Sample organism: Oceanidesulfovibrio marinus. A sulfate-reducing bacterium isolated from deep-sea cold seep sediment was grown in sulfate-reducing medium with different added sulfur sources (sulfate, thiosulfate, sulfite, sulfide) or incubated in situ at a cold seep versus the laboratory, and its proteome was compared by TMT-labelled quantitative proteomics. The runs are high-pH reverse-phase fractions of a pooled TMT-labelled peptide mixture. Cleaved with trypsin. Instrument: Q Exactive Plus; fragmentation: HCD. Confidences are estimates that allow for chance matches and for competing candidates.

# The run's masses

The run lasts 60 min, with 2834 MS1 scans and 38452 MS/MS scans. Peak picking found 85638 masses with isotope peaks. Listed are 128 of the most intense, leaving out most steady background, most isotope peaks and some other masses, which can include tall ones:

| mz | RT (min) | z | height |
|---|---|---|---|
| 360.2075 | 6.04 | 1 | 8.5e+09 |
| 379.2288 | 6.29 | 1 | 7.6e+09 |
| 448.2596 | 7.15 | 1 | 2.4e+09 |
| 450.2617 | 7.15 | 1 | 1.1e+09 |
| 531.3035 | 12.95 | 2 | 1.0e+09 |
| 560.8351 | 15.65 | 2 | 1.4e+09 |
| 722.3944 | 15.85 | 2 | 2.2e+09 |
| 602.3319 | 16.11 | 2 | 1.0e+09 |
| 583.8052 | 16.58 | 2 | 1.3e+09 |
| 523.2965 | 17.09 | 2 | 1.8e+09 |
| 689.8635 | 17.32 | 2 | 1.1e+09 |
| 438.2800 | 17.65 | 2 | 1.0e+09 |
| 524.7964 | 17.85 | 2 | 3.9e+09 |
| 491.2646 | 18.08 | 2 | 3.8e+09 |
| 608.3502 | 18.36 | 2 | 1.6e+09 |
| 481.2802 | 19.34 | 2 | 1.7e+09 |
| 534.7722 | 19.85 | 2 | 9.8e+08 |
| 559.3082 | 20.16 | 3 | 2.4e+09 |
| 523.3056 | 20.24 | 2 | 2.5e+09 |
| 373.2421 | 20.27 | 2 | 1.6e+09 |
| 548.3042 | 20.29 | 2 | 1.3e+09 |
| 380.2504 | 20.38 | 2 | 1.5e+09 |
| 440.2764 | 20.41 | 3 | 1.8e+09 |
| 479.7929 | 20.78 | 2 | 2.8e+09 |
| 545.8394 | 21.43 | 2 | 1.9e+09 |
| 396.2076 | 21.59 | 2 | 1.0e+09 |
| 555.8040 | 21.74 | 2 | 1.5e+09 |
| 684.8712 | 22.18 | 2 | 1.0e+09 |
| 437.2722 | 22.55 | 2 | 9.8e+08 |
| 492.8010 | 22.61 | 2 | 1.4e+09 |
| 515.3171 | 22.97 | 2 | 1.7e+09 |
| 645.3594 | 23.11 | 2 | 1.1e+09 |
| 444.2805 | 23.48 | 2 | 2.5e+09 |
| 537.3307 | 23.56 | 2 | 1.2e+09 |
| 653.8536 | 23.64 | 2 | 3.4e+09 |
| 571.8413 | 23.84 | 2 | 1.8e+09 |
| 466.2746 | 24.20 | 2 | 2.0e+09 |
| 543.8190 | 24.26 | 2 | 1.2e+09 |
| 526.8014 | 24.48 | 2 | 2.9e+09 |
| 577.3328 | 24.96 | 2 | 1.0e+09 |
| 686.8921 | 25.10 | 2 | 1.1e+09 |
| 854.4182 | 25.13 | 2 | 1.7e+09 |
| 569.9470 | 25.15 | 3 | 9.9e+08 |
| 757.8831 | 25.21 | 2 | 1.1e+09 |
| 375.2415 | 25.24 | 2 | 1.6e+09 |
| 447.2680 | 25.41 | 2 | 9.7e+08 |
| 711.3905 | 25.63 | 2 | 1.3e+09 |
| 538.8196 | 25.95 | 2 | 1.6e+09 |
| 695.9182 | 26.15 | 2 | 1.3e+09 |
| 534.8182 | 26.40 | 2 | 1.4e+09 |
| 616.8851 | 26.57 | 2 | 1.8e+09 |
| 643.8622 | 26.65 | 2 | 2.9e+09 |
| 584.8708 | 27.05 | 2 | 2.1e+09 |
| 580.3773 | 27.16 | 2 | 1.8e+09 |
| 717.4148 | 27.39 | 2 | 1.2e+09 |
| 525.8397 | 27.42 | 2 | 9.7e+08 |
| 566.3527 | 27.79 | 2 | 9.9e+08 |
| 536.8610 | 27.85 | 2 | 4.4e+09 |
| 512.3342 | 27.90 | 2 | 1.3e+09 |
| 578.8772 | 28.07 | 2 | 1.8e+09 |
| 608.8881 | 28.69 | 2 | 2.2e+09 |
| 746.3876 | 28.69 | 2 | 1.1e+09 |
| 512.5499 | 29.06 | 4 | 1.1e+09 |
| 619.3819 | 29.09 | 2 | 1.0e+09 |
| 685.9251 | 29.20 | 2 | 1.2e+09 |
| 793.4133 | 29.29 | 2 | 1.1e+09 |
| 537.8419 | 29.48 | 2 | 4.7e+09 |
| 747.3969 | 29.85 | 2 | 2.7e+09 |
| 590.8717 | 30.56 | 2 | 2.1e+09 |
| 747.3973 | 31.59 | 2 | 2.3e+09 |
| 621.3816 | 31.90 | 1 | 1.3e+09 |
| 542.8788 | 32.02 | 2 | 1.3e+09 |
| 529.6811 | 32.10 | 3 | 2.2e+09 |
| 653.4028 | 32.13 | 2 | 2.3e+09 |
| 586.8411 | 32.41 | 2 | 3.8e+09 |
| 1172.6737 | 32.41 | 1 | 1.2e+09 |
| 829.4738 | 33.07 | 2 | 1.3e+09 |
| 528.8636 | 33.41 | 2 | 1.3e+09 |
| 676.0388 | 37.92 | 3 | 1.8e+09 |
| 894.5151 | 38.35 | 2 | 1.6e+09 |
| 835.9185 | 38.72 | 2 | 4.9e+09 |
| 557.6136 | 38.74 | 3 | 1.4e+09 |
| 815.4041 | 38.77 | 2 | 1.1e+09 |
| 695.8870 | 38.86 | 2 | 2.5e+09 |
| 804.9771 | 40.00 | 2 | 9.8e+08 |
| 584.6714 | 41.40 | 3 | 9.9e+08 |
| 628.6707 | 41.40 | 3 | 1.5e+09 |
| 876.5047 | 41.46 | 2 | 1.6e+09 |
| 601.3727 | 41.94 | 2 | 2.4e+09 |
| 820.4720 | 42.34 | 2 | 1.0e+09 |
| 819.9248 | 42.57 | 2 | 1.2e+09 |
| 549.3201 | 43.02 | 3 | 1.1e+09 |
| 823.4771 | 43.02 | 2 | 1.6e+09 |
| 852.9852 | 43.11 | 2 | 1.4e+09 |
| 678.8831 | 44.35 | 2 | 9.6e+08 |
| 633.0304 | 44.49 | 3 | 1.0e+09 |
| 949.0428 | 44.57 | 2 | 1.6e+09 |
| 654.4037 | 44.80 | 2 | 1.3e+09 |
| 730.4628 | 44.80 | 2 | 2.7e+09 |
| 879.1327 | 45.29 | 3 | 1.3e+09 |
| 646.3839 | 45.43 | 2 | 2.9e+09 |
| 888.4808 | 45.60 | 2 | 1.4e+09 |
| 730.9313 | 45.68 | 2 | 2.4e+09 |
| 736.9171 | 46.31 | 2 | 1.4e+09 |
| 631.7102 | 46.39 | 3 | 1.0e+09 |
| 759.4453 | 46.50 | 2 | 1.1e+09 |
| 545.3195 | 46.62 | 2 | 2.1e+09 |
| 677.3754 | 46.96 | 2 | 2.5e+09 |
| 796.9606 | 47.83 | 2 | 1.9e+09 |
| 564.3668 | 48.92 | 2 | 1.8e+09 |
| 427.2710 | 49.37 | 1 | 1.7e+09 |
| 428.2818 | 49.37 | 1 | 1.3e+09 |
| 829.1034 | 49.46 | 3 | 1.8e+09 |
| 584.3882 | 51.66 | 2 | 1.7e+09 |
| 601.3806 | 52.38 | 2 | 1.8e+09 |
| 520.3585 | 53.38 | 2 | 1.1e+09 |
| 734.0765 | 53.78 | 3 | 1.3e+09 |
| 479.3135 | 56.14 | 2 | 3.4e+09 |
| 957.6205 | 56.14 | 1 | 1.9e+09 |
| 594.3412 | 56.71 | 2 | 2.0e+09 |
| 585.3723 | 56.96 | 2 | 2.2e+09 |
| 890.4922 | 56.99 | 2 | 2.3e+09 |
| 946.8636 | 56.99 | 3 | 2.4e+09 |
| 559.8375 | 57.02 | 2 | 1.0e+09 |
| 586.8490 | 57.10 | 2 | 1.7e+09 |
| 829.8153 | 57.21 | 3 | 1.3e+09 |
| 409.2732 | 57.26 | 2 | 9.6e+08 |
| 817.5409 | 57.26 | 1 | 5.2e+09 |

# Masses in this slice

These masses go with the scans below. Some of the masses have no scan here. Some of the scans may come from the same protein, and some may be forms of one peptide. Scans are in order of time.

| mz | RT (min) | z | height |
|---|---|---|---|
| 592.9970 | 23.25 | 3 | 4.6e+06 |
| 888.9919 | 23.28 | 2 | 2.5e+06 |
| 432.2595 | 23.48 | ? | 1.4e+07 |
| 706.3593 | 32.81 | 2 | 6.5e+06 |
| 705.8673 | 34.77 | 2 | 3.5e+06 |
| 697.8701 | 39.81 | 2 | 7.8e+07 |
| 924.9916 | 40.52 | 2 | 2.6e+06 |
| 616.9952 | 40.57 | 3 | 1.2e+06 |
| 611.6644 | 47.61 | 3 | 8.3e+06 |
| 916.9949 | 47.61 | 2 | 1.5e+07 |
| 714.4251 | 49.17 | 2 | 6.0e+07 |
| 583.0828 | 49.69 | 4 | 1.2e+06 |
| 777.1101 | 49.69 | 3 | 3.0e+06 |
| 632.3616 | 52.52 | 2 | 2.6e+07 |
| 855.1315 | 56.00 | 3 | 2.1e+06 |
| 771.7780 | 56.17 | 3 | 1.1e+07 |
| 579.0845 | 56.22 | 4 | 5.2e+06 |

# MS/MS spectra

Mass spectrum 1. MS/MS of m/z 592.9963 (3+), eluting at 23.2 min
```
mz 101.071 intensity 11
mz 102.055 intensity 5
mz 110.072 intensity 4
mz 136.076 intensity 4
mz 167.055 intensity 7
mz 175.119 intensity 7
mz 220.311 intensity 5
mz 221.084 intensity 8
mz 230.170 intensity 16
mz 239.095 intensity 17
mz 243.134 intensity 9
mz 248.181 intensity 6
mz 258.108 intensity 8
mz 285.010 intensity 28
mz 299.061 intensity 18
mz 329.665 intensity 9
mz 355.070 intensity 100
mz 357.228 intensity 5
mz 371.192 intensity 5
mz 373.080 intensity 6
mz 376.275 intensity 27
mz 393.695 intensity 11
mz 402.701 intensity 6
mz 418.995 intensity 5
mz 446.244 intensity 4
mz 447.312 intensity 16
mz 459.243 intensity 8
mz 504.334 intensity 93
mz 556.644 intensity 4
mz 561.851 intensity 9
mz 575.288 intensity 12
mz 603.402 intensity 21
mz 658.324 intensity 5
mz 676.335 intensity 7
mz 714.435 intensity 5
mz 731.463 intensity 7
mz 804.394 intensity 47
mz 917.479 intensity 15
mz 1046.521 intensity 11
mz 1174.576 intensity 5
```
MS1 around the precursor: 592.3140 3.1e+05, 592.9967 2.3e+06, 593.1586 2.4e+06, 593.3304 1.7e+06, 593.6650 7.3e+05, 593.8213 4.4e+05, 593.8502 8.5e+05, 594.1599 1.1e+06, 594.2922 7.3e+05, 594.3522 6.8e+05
Match: (+229.16)-Q(+0.98)SETQIEQVGAK(+229.16), 98%
From: Ketol-acid reductoisomerase (NADP(+)) (ilvC, A0A6P1ZGI2)
Fragment ions: 101.07 immonium Q, 102.06 immonium E, 230.17 cleaved tag, 243.13 IE internal, 258.11 EQ internal, 371.19 QIE internal, 376.28 y(1), 446.24 b(2), 447.31 y(2), 504.33 y(3), 575.29 b(3), 603.40 y(4), 658.32 b(4)-H2O, 676.34 b(4), 714.44 y(5)-NH3, 731.46 y(5), 804.39 b(5), 917.48 b(6), 1046.52 b(7), 1174.58 b(8)

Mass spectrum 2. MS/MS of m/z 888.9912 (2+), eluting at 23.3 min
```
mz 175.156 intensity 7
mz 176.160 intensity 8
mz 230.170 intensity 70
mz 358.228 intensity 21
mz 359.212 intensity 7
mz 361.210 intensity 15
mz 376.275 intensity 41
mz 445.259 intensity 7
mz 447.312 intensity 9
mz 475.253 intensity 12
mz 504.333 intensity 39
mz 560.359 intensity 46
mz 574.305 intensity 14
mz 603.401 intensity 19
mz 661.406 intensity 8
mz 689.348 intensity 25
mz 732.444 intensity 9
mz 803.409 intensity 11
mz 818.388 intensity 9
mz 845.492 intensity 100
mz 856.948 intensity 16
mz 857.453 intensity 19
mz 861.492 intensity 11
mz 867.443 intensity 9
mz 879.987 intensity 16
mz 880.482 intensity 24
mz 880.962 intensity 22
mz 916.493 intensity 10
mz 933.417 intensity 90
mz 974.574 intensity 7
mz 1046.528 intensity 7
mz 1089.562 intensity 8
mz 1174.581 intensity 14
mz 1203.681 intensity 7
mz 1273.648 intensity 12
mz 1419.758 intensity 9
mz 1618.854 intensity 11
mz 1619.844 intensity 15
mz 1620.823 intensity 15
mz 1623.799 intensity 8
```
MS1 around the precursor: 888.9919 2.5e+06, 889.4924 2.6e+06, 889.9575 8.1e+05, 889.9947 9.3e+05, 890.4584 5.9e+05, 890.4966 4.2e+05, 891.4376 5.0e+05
Same neutral mass as scan 1, in a different charge state and at about the same time. A modification may sit on another residue here, which would move the fragments between the two sites. Shared peaks include scan 1's b(8), y(1), y(2), y(3) and y(4).
Match: (+229.16)-QSETQIEQ(+0.98)VGAK(+229.16), 98%
From: Ketol-acid reductoisomerase (NADP(+)) (ilvC, A0A6P1ZGI2)
Fragment ions: 230.17 cleaved tag, 358.23 b(1), 376.28 y(1), 445.26 b(2), 447.31 y(2), 504.33 y(3), 574.31 b(3), 603.40 y(4), 732.44 y(5), 803.41 b(5), 861.49 y(6), 879.99 prec-H2O^2+, 880.48 prec-NH3^2+, 916.49 b(6), 974.57 y(7), 1174.58 b(8), 1203.68 y(9), 1273.65 b(9), 1419.76 y(11)

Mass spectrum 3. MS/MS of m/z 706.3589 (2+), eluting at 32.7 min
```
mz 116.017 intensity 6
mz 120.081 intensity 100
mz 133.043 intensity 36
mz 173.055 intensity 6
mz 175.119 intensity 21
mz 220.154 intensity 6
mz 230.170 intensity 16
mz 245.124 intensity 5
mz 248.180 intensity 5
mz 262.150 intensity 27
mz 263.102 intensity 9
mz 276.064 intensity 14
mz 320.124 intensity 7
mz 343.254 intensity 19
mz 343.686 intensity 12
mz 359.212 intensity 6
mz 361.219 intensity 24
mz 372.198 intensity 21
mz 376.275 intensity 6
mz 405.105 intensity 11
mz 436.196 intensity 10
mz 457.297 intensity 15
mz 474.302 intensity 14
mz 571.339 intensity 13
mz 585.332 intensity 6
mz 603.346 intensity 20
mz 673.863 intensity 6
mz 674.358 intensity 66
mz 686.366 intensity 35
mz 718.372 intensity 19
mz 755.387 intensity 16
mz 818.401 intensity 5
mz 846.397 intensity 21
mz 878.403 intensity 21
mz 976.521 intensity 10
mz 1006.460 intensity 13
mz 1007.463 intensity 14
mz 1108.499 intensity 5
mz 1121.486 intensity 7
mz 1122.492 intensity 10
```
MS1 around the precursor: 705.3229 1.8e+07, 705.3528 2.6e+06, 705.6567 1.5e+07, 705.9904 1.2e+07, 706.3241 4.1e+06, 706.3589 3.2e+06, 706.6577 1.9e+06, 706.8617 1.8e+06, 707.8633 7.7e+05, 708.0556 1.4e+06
Match: (+229.16)-EFILEN(+0.98)M(+15.99)GGR, 30%; other, 70%
From: Ketol-acid reductoisomerase (NADP(+)) (ilvC, A0A6P1ZGI2), if the peptide is right
Fragment ions: 120.08 immonium F, 175.12 y(1), 230.17 cleaved tag, 359.21 b(1), 372.20 y(4)-CH4SO, 436.20 y(4), 674.36 prec-CH4SO^2+, 976.52 b(6)

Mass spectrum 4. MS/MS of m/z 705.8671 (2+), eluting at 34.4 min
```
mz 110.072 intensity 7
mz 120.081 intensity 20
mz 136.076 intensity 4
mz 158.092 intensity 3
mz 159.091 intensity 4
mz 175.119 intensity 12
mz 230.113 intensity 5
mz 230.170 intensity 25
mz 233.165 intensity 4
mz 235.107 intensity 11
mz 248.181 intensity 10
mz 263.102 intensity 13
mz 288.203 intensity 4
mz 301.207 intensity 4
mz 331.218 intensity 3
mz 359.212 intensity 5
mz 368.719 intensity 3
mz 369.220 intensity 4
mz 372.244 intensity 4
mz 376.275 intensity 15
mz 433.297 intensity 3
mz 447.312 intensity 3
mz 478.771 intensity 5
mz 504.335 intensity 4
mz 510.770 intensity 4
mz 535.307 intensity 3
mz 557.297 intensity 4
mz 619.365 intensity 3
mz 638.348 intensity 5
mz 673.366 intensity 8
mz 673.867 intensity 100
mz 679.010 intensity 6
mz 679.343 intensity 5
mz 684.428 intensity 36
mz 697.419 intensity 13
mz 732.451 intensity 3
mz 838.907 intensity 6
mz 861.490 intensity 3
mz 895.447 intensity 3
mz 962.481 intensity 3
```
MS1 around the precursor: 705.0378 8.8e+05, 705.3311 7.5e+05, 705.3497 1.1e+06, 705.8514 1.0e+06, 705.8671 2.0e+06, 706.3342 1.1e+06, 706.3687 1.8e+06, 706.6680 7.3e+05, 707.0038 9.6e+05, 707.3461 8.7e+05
Match: (+229.16)-EFILENM(+15.99)GGR, 90%
From: Ketol-acid reductoisomerase (NADP(+)) (ilvC, A0A6P1ZGI2)
Fragment ions: 120.08 immonium F, 158.09 y(1)-NH3, 175.12 y(1), 230.17 cleaved tag, 331.22 a(1), 359.21 b(1), 619.37 b(3), 673.87 prec-CH4SO^2+, 732.45 b(4), 861.49 b(5)

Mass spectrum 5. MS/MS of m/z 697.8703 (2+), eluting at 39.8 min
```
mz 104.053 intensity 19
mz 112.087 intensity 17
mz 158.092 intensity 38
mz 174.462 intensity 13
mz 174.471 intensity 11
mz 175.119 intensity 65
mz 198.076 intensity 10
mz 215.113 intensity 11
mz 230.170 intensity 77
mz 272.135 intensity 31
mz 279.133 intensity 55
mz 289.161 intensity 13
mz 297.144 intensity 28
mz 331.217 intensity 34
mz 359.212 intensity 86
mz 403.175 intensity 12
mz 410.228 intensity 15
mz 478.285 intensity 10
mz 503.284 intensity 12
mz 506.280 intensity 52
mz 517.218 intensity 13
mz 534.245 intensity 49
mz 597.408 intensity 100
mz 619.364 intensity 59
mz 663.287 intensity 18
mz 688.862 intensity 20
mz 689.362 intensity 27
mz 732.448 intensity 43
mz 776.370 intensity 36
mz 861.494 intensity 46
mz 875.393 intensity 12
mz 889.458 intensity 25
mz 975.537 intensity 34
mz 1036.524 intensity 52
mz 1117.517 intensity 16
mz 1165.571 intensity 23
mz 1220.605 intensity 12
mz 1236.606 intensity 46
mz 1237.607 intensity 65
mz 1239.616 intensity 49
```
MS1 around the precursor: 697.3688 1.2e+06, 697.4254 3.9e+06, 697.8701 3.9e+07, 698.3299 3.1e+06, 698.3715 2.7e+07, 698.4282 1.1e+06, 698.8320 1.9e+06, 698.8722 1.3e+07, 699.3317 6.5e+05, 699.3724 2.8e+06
Compared with scan 4, the neutral mass is about 15.99 Da lighter. The peaks in common include that scan's b(1), b(3), b(4), b(5) and y(1).
Match: (+229.16)-EFILENMGGR, 99%
From: Ketol-acid reductoisomerase (NADP(+)) (ilvC, A0A6P1ZGI2)
Fragment ions: 104.05 immonium M, 112.09 immonium R-NH3, 158.09 y(1)-NH3, 175.12 y(1), 215.11 y(2)-NH3, 230.17 cleaved tag, 272.14 y(3)-NH3, 289.16 y(3), 331.22 a(1), 359.21 b(1), 403.18 y(4)-NH3, 478.29 a(2), 503.28 FILE internal, 506.28 b(2), 517.22 y(5)-NH3, 534.25 y(5), 619.36 b(3), 663.29 y(6), 688.86 prec-H2O^2+, 689.36 prec-H2O^2+ iso1, 732.45 b(4), 776.37 y(7), 861.49 b(5), 889.46 y(8), 975.54 b(6), 1036.52 y(9)

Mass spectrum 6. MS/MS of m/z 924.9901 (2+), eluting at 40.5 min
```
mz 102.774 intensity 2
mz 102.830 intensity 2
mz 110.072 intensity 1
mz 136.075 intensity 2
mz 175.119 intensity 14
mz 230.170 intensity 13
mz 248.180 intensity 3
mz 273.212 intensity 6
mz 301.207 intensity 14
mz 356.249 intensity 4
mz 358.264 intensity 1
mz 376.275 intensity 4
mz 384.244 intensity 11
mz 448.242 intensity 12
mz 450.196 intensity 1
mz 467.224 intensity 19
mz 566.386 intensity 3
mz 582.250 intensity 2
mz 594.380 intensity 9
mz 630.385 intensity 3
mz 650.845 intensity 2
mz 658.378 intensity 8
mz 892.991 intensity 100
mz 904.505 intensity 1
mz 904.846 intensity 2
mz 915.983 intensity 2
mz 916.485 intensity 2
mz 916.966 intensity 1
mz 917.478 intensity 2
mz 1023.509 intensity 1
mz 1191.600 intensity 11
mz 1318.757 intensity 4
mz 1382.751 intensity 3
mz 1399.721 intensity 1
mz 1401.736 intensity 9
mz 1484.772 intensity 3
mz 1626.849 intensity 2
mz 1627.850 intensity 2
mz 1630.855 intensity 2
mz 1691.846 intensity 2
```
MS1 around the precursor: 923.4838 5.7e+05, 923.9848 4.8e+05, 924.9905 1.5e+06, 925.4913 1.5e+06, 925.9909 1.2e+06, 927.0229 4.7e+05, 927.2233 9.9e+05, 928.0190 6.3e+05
Match: (+229.16)-AM(+15.99)PIPASQILDYER, 99%
From: Epoxyqueuosine reductase (DQK91_09475, A0A6P1ZHM7)
Fragment ions: 136.08 immonium Y, 175.12 y(1), 230.17 cleaved tag, 273.21 a(1), 301.21 b(1), 384.24 b(2)-CH4SO, 448.24 b(2), 450.20 y(3)-NH3, 467.22 y(3), 582.25 y(4), 594.38 b(4)-CH4SO, 630.39 a(4), 658.38 b(4), 892.99 prec-CH4SO^2+, 915.98 prec-H2O^2+, 916.49 prec-H2O^2+ iso1, 1023.51 y(8), 1191.60 y(10), 1318.76 b(11)-CH4SO, 1382.75 b(11), 1401.74 y(12), 1484.77 y(13)-CH4SO

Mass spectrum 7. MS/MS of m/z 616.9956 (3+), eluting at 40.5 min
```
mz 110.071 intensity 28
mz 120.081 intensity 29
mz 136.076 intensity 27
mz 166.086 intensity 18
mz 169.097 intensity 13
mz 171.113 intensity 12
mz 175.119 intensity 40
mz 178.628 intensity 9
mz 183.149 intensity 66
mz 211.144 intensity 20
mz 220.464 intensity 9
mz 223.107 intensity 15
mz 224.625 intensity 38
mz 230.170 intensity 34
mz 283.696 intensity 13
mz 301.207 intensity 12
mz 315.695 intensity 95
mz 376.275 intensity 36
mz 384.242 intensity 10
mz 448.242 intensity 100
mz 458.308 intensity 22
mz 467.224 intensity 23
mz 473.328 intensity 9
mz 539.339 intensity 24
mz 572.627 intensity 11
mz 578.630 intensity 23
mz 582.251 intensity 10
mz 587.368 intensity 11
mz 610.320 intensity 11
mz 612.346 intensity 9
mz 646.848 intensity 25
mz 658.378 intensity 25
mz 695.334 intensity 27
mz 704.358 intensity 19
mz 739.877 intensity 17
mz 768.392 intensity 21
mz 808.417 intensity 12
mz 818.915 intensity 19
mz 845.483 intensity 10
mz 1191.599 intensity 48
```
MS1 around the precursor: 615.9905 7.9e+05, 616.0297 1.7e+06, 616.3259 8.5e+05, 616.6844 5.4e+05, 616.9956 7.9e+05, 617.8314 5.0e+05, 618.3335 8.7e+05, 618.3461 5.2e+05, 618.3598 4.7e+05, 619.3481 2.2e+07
Same neutral mass as scan 6, at another charge and at about the same time. Shared peaks include that scan's b(1), b(2), b(4), y(1), y(3), y(4) and y(10).
Match: (+229.16)-AM(+15.99)PIPASQILDYER, 99%
From: Epoxyqueuosine reductase (DQK91_09475, A0A6P1ZHM7)
Fragment ions: 136.08 immonium Y, 175.12 y(1), 230.17 cleaved tag, 301.21 b(1), 384.24 b(2)-CH4SO, 448.24 b(2), 467.22 y(3), 582.25 y(4), 658.38 b(4), 695.33 y(5), 808.42 y(6), 1191.60 y(10)

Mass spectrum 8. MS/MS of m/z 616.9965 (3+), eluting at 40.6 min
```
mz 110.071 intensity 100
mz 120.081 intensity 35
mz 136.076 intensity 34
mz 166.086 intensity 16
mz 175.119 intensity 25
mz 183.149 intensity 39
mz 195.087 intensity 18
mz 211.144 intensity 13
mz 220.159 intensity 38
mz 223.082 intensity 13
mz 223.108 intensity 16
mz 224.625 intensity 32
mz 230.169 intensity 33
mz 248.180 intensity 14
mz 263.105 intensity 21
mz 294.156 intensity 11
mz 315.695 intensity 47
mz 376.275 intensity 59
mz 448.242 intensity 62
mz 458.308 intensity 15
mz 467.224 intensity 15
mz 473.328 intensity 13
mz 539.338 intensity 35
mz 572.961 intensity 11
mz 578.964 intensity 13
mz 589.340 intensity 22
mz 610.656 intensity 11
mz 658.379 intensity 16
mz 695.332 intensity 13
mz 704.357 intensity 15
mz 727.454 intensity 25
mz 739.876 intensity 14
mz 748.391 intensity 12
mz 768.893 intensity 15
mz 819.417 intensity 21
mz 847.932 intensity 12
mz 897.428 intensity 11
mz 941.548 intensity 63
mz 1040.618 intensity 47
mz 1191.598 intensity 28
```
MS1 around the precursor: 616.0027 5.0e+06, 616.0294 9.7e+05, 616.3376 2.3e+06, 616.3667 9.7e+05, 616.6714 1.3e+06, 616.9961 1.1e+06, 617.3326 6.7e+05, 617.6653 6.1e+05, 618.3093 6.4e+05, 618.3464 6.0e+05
Same neutral mass as scan 6, in a different charge state and at about the same time. The peaks in common include scan 6's b(2), b(4), y(1), y(3) and y(10).
Match: (+229.16)-AM(+15.99)PIPASQILDYER, 90%
From: Epoxyqueuosine reductase (DQK91_09475, A0A6P1ZHM7)
Fragment ions: 136.08 immonium Y, 175.12 y(1), 230.17 cleaved tag, 448.24 b(2), 467.22 y(3), 658.38 b(4), 695.33 y(5), 1191.60 y(10)

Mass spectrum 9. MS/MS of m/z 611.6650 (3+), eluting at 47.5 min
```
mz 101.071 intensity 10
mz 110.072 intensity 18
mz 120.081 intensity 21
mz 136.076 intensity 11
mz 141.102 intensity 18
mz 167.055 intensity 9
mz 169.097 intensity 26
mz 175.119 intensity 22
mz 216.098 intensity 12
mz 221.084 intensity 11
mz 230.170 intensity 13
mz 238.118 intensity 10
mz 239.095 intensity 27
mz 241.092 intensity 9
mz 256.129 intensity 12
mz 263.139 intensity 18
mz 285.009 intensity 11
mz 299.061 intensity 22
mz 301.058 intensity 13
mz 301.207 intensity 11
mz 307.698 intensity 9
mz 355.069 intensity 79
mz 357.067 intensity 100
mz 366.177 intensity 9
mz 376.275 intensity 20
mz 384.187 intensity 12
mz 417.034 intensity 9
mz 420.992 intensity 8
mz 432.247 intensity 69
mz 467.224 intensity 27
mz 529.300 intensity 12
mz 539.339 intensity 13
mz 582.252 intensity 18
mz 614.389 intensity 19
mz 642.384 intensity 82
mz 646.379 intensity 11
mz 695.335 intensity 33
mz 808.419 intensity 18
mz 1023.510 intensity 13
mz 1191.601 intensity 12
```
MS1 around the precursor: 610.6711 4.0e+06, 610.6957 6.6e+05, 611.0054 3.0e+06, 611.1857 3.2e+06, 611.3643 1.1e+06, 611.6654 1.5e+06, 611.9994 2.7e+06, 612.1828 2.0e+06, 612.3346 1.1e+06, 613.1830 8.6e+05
Against scan 7, the neutral mass is about 15.99 Da lighter. Shared peaks include scan 7's b(1), y(1), y(3), y(4), y(5), y(6) and y(10). Shifted by that mass: scan 7's b(2) to 432.25, b(4) to 642.38.
Match: (+229.16)-AMPIPASQILDYER, 99%
From: Epoxyqueuosine reductase (DQK91_09475, A0A6P1ZHM7)
Fragment ions: 101.07 immonium Q, 136.08 immonium Y, 175.12 y(1), 230.17 cleaved tag, 238.12 PAS-H2O internal, 256.13 PAS internal, 301.21 b(1), 384.19 PASQ internal, 432.25 b(2), 467.22 y(3), 529.30 b(3), 582.25 y(4), 614.39 a(4), 642.38 b(4), 695.34 y(5), 808.42 y(6), 1023.51 y(8), 1191.60 y(10)

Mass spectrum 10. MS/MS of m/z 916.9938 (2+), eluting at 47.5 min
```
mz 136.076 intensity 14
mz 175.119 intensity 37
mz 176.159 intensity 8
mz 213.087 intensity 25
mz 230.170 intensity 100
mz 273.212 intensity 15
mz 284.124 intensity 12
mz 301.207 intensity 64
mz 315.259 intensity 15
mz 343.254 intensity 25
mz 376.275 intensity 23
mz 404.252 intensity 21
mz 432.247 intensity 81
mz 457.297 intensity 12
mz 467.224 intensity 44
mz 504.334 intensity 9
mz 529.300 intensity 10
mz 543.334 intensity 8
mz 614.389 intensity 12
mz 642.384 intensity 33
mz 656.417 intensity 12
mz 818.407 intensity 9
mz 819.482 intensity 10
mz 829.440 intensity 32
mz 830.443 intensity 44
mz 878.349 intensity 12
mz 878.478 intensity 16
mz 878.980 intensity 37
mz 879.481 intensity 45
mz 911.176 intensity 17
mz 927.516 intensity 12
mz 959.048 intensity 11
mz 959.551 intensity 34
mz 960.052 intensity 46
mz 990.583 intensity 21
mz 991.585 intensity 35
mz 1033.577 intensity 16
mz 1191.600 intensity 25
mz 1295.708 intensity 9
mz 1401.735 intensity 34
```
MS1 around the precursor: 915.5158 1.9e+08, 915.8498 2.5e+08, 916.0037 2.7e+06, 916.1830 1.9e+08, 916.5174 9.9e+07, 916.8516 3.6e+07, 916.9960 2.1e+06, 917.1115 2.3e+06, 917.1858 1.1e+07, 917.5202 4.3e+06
The same neutral mass as scan 9, in a different charge state and at about the same time. Shared peaks include that scan's b(1), b(2), b(3), b(4), y(1), y(3) and y(10).
Match: (+229.16)-AMPIPASQILDYER, 90%
From: Epoxyqueuosine reductase (DQK91_09475, A0A6P1ZHM7)
Fragment ions: 136.08 immonium Y, 175.12 y(1), 230.17 cleaved tag, 273.21 a(1), 301.21 b(1), 404.25 a(2), 432.25 b(2), 467.22 y(3), 529.30 b(3), 614.39 a(4), 642.38 b(4), 1191.60 y(10), 1401.74 y(12)
Probably mixed in: (+229.16)-EAILYVDPDAAASPDIPEADMC(+57.02)R/3 at m/z 916.78, with 543.33 b(3), 656.42 b(4), 819.48 b(5), 878.35 y(7), 1033.58 b(7)

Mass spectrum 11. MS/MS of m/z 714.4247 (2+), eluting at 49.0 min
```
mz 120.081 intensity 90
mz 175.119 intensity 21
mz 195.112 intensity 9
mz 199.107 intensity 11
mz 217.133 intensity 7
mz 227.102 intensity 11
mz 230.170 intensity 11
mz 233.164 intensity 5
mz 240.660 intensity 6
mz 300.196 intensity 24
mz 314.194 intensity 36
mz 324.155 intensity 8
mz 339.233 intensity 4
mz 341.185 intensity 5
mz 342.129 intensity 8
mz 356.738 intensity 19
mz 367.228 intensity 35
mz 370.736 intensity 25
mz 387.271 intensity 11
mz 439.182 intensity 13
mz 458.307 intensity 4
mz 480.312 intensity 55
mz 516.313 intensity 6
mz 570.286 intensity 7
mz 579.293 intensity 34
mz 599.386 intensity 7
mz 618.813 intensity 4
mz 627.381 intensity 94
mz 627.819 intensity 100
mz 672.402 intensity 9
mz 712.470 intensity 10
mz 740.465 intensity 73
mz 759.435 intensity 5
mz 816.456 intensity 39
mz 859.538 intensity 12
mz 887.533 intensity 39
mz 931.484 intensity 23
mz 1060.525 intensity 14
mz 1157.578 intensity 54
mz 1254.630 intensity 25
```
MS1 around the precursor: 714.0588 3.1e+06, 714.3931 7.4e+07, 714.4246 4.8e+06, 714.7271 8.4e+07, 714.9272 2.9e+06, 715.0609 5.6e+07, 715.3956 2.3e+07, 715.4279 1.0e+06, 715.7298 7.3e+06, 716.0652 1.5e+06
Match: (+229.16)-VNALLDDIAVR, 45%; (+229.16)-PIDAGTLTIAAR, 10%; other, 45%
Different peptides fit this precursor.
From: Epoxyqueuosine reductase (DQK91_09475, A0A6P1ZHM7), if the peptide is right
Fragment ions (top candidate): 175.12 y(1), 230.17 cleaved tag, 458.31 y(4)
Probably mixed in: (+229.16)-HLFIFPPEDGSGVEVLR/3 at m/z 714.39, with 387.27 y(3), 480.31 b(2), 516.31 y(4), 627.38 b(3), 672.40 y(6), 740.47 b(4), 759.44 y(7), 816.46 y(8), 887.53 b(5), 931.48 y(9), 1060.53 y(10), 1157.58 y(11), 1254.63 y(12)

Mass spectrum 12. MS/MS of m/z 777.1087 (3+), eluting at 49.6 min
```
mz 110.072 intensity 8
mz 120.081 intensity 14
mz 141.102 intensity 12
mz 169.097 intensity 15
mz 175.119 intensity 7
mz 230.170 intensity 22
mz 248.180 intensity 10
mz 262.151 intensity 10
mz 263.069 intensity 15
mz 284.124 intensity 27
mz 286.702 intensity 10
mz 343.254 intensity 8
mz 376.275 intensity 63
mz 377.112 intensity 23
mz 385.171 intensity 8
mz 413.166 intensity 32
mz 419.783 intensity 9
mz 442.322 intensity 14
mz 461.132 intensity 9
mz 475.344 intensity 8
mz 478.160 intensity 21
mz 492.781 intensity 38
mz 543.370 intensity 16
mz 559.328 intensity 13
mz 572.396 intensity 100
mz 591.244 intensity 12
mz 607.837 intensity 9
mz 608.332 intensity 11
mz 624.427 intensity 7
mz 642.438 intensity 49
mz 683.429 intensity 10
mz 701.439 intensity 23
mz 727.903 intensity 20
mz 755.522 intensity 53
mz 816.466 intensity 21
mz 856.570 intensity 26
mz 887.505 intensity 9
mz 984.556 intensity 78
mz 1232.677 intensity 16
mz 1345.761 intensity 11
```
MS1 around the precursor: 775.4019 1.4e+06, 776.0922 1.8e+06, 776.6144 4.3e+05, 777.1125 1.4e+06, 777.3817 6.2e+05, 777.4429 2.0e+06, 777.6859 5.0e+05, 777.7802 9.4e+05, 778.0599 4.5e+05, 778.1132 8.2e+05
Match: (+229.16)-LVTVLTNM(+15.99)DLPADEPVK(+229.16), 99%
From: Epoxyqueuosine reductase (DQK91_09475, A0A6P1ZHM7)
Fragment ions: 141.10 PA-CO internal, 169.10 PA internal, 230.17 cleaved tag, 263.07 M(+15.99)D internal, 284.12 PAD internal, 286.70 y(3)^2+, 343.25 b(1), 376.28 y(1), 377.11 NM(+15.99)D internal, 413.17 PADE internal, 442.32 b(2), 475.34 y(2), 478.16 TNM(+15.99)D internal, 492.78 y(7)^2+, 543.37 b(3), 572.40 y(3), 624.43 b(4)-H2O, 642.44 b(4), 683.43 y(4)-H2O, 701.44 y(4), 755.52 b(5), 816.47 y(5), 856.57 b(6), 887.51 y(6), 984.56 y(7), 1232.68 b(9), 1345.76 b(10)

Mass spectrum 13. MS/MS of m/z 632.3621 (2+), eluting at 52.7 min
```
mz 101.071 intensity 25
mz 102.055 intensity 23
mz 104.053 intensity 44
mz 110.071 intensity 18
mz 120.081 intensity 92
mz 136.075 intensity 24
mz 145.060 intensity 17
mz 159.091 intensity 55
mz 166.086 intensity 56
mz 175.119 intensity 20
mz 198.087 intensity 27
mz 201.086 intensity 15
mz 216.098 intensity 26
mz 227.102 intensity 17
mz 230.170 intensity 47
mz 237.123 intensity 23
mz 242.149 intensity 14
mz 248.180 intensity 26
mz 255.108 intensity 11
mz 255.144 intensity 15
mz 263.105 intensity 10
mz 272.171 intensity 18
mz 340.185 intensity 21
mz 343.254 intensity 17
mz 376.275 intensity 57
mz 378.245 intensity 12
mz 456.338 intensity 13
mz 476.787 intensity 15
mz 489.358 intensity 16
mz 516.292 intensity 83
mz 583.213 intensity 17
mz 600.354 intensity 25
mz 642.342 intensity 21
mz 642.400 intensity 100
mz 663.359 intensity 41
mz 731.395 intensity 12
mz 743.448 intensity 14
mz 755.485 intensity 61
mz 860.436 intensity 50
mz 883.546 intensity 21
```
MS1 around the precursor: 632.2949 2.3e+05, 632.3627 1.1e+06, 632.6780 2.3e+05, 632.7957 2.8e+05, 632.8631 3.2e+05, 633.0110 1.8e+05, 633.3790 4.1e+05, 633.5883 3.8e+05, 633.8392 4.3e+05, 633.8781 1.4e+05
Match: (+229.16)-ILGEIQSGAF, 99%
From: Ketol-acid reductoisomerase (NADP(+)) (ilvC, A0A6P1ZGI2)
Fragment ions: 101.07 immonium Q, 102.06 immonium E, 120.08 immonium F, 166.09 y(1), 198.09 SGA-H2O internal, 216.10 SGA internal, 230.17 cleaved tag, 237.12 y(2), 343.25 b(1), 456.34 b(2), 642.40 b(4), 755.49 b(5), 883.55 b(6)

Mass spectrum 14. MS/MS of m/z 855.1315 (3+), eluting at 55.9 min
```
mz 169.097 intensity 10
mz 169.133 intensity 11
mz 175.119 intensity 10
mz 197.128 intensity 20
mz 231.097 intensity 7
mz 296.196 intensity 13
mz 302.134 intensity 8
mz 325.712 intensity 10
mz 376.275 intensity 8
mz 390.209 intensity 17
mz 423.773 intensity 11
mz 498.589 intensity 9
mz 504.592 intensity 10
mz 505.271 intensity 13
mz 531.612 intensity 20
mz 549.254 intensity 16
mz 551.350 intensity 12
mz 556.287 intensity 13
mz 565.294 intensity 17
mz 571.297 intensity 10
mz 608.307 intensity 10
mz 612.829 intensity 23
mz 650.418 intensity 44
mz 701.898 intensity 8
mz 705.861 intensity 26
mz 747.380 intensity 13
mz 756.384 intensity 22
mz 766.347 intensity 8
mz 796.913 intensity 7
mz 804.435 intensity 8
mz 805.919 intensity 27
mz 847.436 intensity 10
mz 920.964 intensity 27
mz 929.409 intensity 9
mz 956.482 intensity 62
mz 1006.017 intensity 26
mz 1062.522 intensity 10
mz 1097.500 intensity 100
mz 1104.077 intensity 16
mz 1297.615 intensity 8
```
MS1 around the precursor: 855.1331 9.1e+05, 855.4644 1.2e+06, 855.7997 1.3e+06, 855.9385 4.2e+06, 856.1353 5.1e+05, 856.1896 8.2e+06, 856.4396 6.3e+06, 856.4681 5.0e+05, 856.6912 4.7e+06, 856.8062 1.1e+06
Match: (+229.16)-LHAVPVVGGLDDVEEWLTTQR, 90%
From: Polysaccharide biosynthesis protein (E8L03_12445, A0ABX6NGF5)
Fragment ions: 175.12 y(1), 325.71 b(4)^2+, 423.77 b(6)^2+, 505.27 y(4), 551.35 b(3), 650.42 b(4), 701.90 b(12)^2+, 804.44 y(6), 1062.52 y(8)

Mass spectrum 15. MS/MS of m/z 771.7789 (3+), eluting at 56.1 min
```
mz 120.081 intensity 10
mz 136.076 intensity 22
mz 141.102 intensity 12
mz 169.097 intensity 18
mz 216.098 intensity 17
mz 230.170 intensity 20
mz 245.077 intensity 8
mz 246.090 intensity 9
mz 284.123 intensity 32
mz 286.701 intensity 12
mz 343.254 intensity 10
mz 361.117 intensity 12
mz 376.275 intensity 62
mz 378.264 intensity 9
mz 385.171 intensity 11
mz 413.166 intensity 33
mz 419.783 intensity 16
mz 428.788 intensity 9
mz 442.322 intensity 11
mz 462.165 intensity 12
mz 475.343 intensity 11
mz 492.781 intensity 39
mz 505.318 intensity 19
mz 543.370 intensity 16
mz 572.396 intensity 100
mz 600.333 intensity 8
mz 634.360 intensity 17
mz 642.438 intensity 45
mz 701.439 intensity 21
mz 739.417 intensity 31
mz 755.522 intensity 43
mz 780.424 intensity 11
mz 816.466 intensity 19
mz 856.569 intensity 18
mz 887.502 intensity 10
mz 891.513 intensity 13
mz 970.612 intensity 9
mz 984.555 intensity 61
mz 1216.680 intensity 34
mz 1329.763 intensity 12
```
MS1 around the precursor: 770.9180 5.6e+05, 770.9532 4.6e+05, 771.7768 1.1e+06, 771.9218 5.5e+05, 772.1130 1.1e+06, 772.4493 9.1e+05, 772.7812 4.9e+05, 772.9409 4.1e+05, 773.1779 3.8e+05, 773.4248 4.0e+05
Compared with scan 12, this peptide measures about 15.99 Da lighter. Recurring here: that scan's y(2), y(3), y(3)^2+, y(4), y(5), y(6), y(7) and y(7)^2+. Shifted by that mass: scan 12's b(9) to 1216.68, b(10) to 1329.76.
Match: (+229.16)-LVTVLTNMDLPADEPVK(+229.16), 99%
From: Epoxyqueuosine reductase (DQK91_09475, A0A6P1ZHM7)
Fragment ions: 141.10 PA-CO internal, 169.10 PA internal, 216.10 TN internal, 230.17 cleaved tag, 245.08 DE internal, 246.09 NM internal, 284.12 PAD internal, 286.70 y(3)^2+, 343.25 b(1), 361.12 NMD internal, 376.28 y(1), 413.17 PADE internal, 442.32 b(2), 462.17 TNMD internal, 475.34 y(2), 492.78 y(7)^2+, 543.37 b(3), 572.40 y(3), 642.44 b(4), 701.44 y(4), 755.52 b(5), 816.47 y(5), 856.57 b(6), 887.50 y(6), 970.61 b(7), 984.56 y(7), 1216.68 b(9), 1329.76 b(10)

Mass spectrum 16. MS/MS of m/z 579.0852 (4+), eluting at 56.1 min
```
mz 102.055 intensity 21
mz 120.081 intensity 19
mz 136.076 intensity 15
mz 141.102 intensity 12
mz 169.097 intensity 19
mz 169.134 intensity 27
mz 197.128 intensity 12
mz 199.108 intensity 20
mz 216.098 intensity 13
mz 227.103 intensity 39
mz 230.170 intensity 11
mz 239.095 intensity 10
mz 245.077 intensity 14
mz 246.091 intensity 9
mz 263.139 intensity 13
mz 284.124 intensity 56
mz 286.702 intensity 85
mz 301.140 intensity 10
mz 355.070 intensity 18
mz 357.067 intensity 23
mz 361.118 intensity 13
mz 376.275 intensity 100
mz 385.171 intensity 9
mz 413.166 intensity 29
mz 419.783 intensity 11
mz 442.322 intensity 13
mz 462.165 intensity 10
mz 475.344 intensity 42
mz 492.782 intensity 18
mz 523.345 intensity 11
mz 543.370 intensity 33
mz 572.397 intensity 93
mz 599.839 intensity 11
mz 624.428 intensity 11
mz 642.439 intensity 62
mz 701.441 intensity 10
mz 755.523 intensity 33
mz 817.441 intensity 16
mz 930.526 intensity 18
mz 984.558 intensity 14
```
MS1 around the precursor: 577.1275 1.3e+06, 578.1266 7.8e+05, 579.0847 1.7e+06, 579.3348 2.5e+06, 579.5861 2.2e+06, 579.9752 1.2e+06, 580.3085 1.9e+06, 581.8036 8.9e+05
The same neutral mass as scan 15, at another charge and at about the same time. The peaks in common include that scan's b(5), y(1), y(2), y(3), y(3)^2+, y(4), y(7) and y(7)^2+.
Match: (+229.16)-LVTVLTNMDLPADEPVK(+229.16), 99%
From: Epoxyqueuosine reductase (DQK91_09475, A0A6P1ZHM7)
Fragment ions: 102.06 immonium E, 141.10 PA-CO internal, 169.10 PA internal, 169.13 PV-CO internal, 197.13 PV internal, 199.11 EP-CO internal, 216.10 TN internal, 227.10 EP internal, 230.17 cleaved tag, 245.08 DE internal, 246.09 NM internal, 284.12 PAD internal, 286.70 y(3)^2+, 361.12 NMD internal, 376.28 y(1), 413.17 PADE internal, 442.32 b(2), 462.17 TNMD internal, 475.34 y(2), 492.78 y(7)^2+, 543.37 b(3), 572.40 y(3), 624.43 b(4)-H2O, 642.44 b(4), 701.44 y(4), 755.52 b(5), 984.56 y(7)

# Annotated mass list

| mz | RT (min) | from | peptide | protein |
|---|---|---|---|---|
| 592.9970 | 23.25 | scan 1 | (+229.16)-Q(+0.98)SETQIEQVGAK(+229.16) | ilvC |
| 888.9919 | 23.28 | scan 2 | (+229.16)-QSETQIEQ(+0.98)VGAK(+229.16) | ilvC |
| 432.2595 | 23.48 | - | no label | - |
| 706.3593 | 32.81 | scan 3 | (+229.16)-EFILEN(+0.98)M(+15.99)GGR (only a guess) | ilvC, if the peptide is right |
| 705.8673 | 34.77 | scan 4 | (+229.16)-EFILENM(+15.99)GGR | ilvC |
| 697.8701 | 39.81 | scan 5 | (+229.16)-EFILENMGGR | ilvC |
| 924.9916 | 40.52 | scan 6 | (+229.16)-AM(+15.99)PIPASQILDYER | Epoxyqueuosine reductase (A0A6P1ZHM7) |
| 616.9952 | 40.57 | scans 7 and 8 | (+229.16)-AM(+15.99)PIPASQILDYER | Epoxyqueuosine reductase (A0A6P1ZHM7) |
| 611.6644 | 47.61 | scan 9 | (+229.16)-AMPIPASQILDYER | Epoxyqueuosine reductase (A0A6P1ZHM7) |
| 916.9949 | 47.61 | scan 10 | (+229.16)-AMPIPASQILDYER | Epoxyqueuosine reductase (A0A6P1ZHM7) |
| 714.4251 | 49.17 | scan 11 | (+229.16)-VNALLDDIAVR (only a guess) | Epoxyqueuosine reductase (A0A6P1ZHM7), if the peptide is right |
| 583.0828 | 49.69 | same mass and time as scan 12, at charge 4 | (+229.16)-LVTVLTNM(+15.99)DLPADEPVK(+229.16) | Epoxyqueuosine reductase (A0A6P1ZHM7) |
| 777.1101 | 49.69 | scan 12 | (+229.16)-LVTVLTNM(+15.99)DLPADEPVK(+229.16) | Epoxyqueuosine reductase (A0A6P1ZHM7) |
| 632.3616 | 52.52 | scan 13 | (+229.16)-ILGEIQSGAF | ilvC |
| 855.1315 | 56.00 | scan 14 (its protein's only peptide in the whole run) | (+229.16)-LHAVPVVGGLDDVEEWLTTQR | Polysaccharide biosynthesis protein (A0ABX6NGF5) (rests on one peptide) |
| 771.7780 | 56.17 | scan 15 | (+229.16)-LVTVLTNMDLPADEPVK(+229.16) | Epoxyqueuosine reductase (A0A6P1ZHM7) |
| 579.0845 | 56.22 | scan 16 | (+229.16)-LVTVLTNMDLPADEPVK(+229.16) | Epoxyqueuosine reductase (A0A6P1ZHM7) |

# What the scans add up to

- Scans 1, 2, 4, 5 and 13: 3 peptides of Ketol-acid reductoisomerase (NADP(+)) (ilvC, A0A6P1ZGI2). These scans cover residues 276-285, 288-297 and 307-318 of its 328 residues. Scan 3 may belong here too.
- Scans 6, 7, 8, 9, 10, 12, 15 and 16: 2 peptides of Epoxyqueuosine reductase (DQK91_09475, A0A6P1ZHM7). These scans cover residues 100-113 and 149-165 of its 242 residues. Scan 11 may belong here too.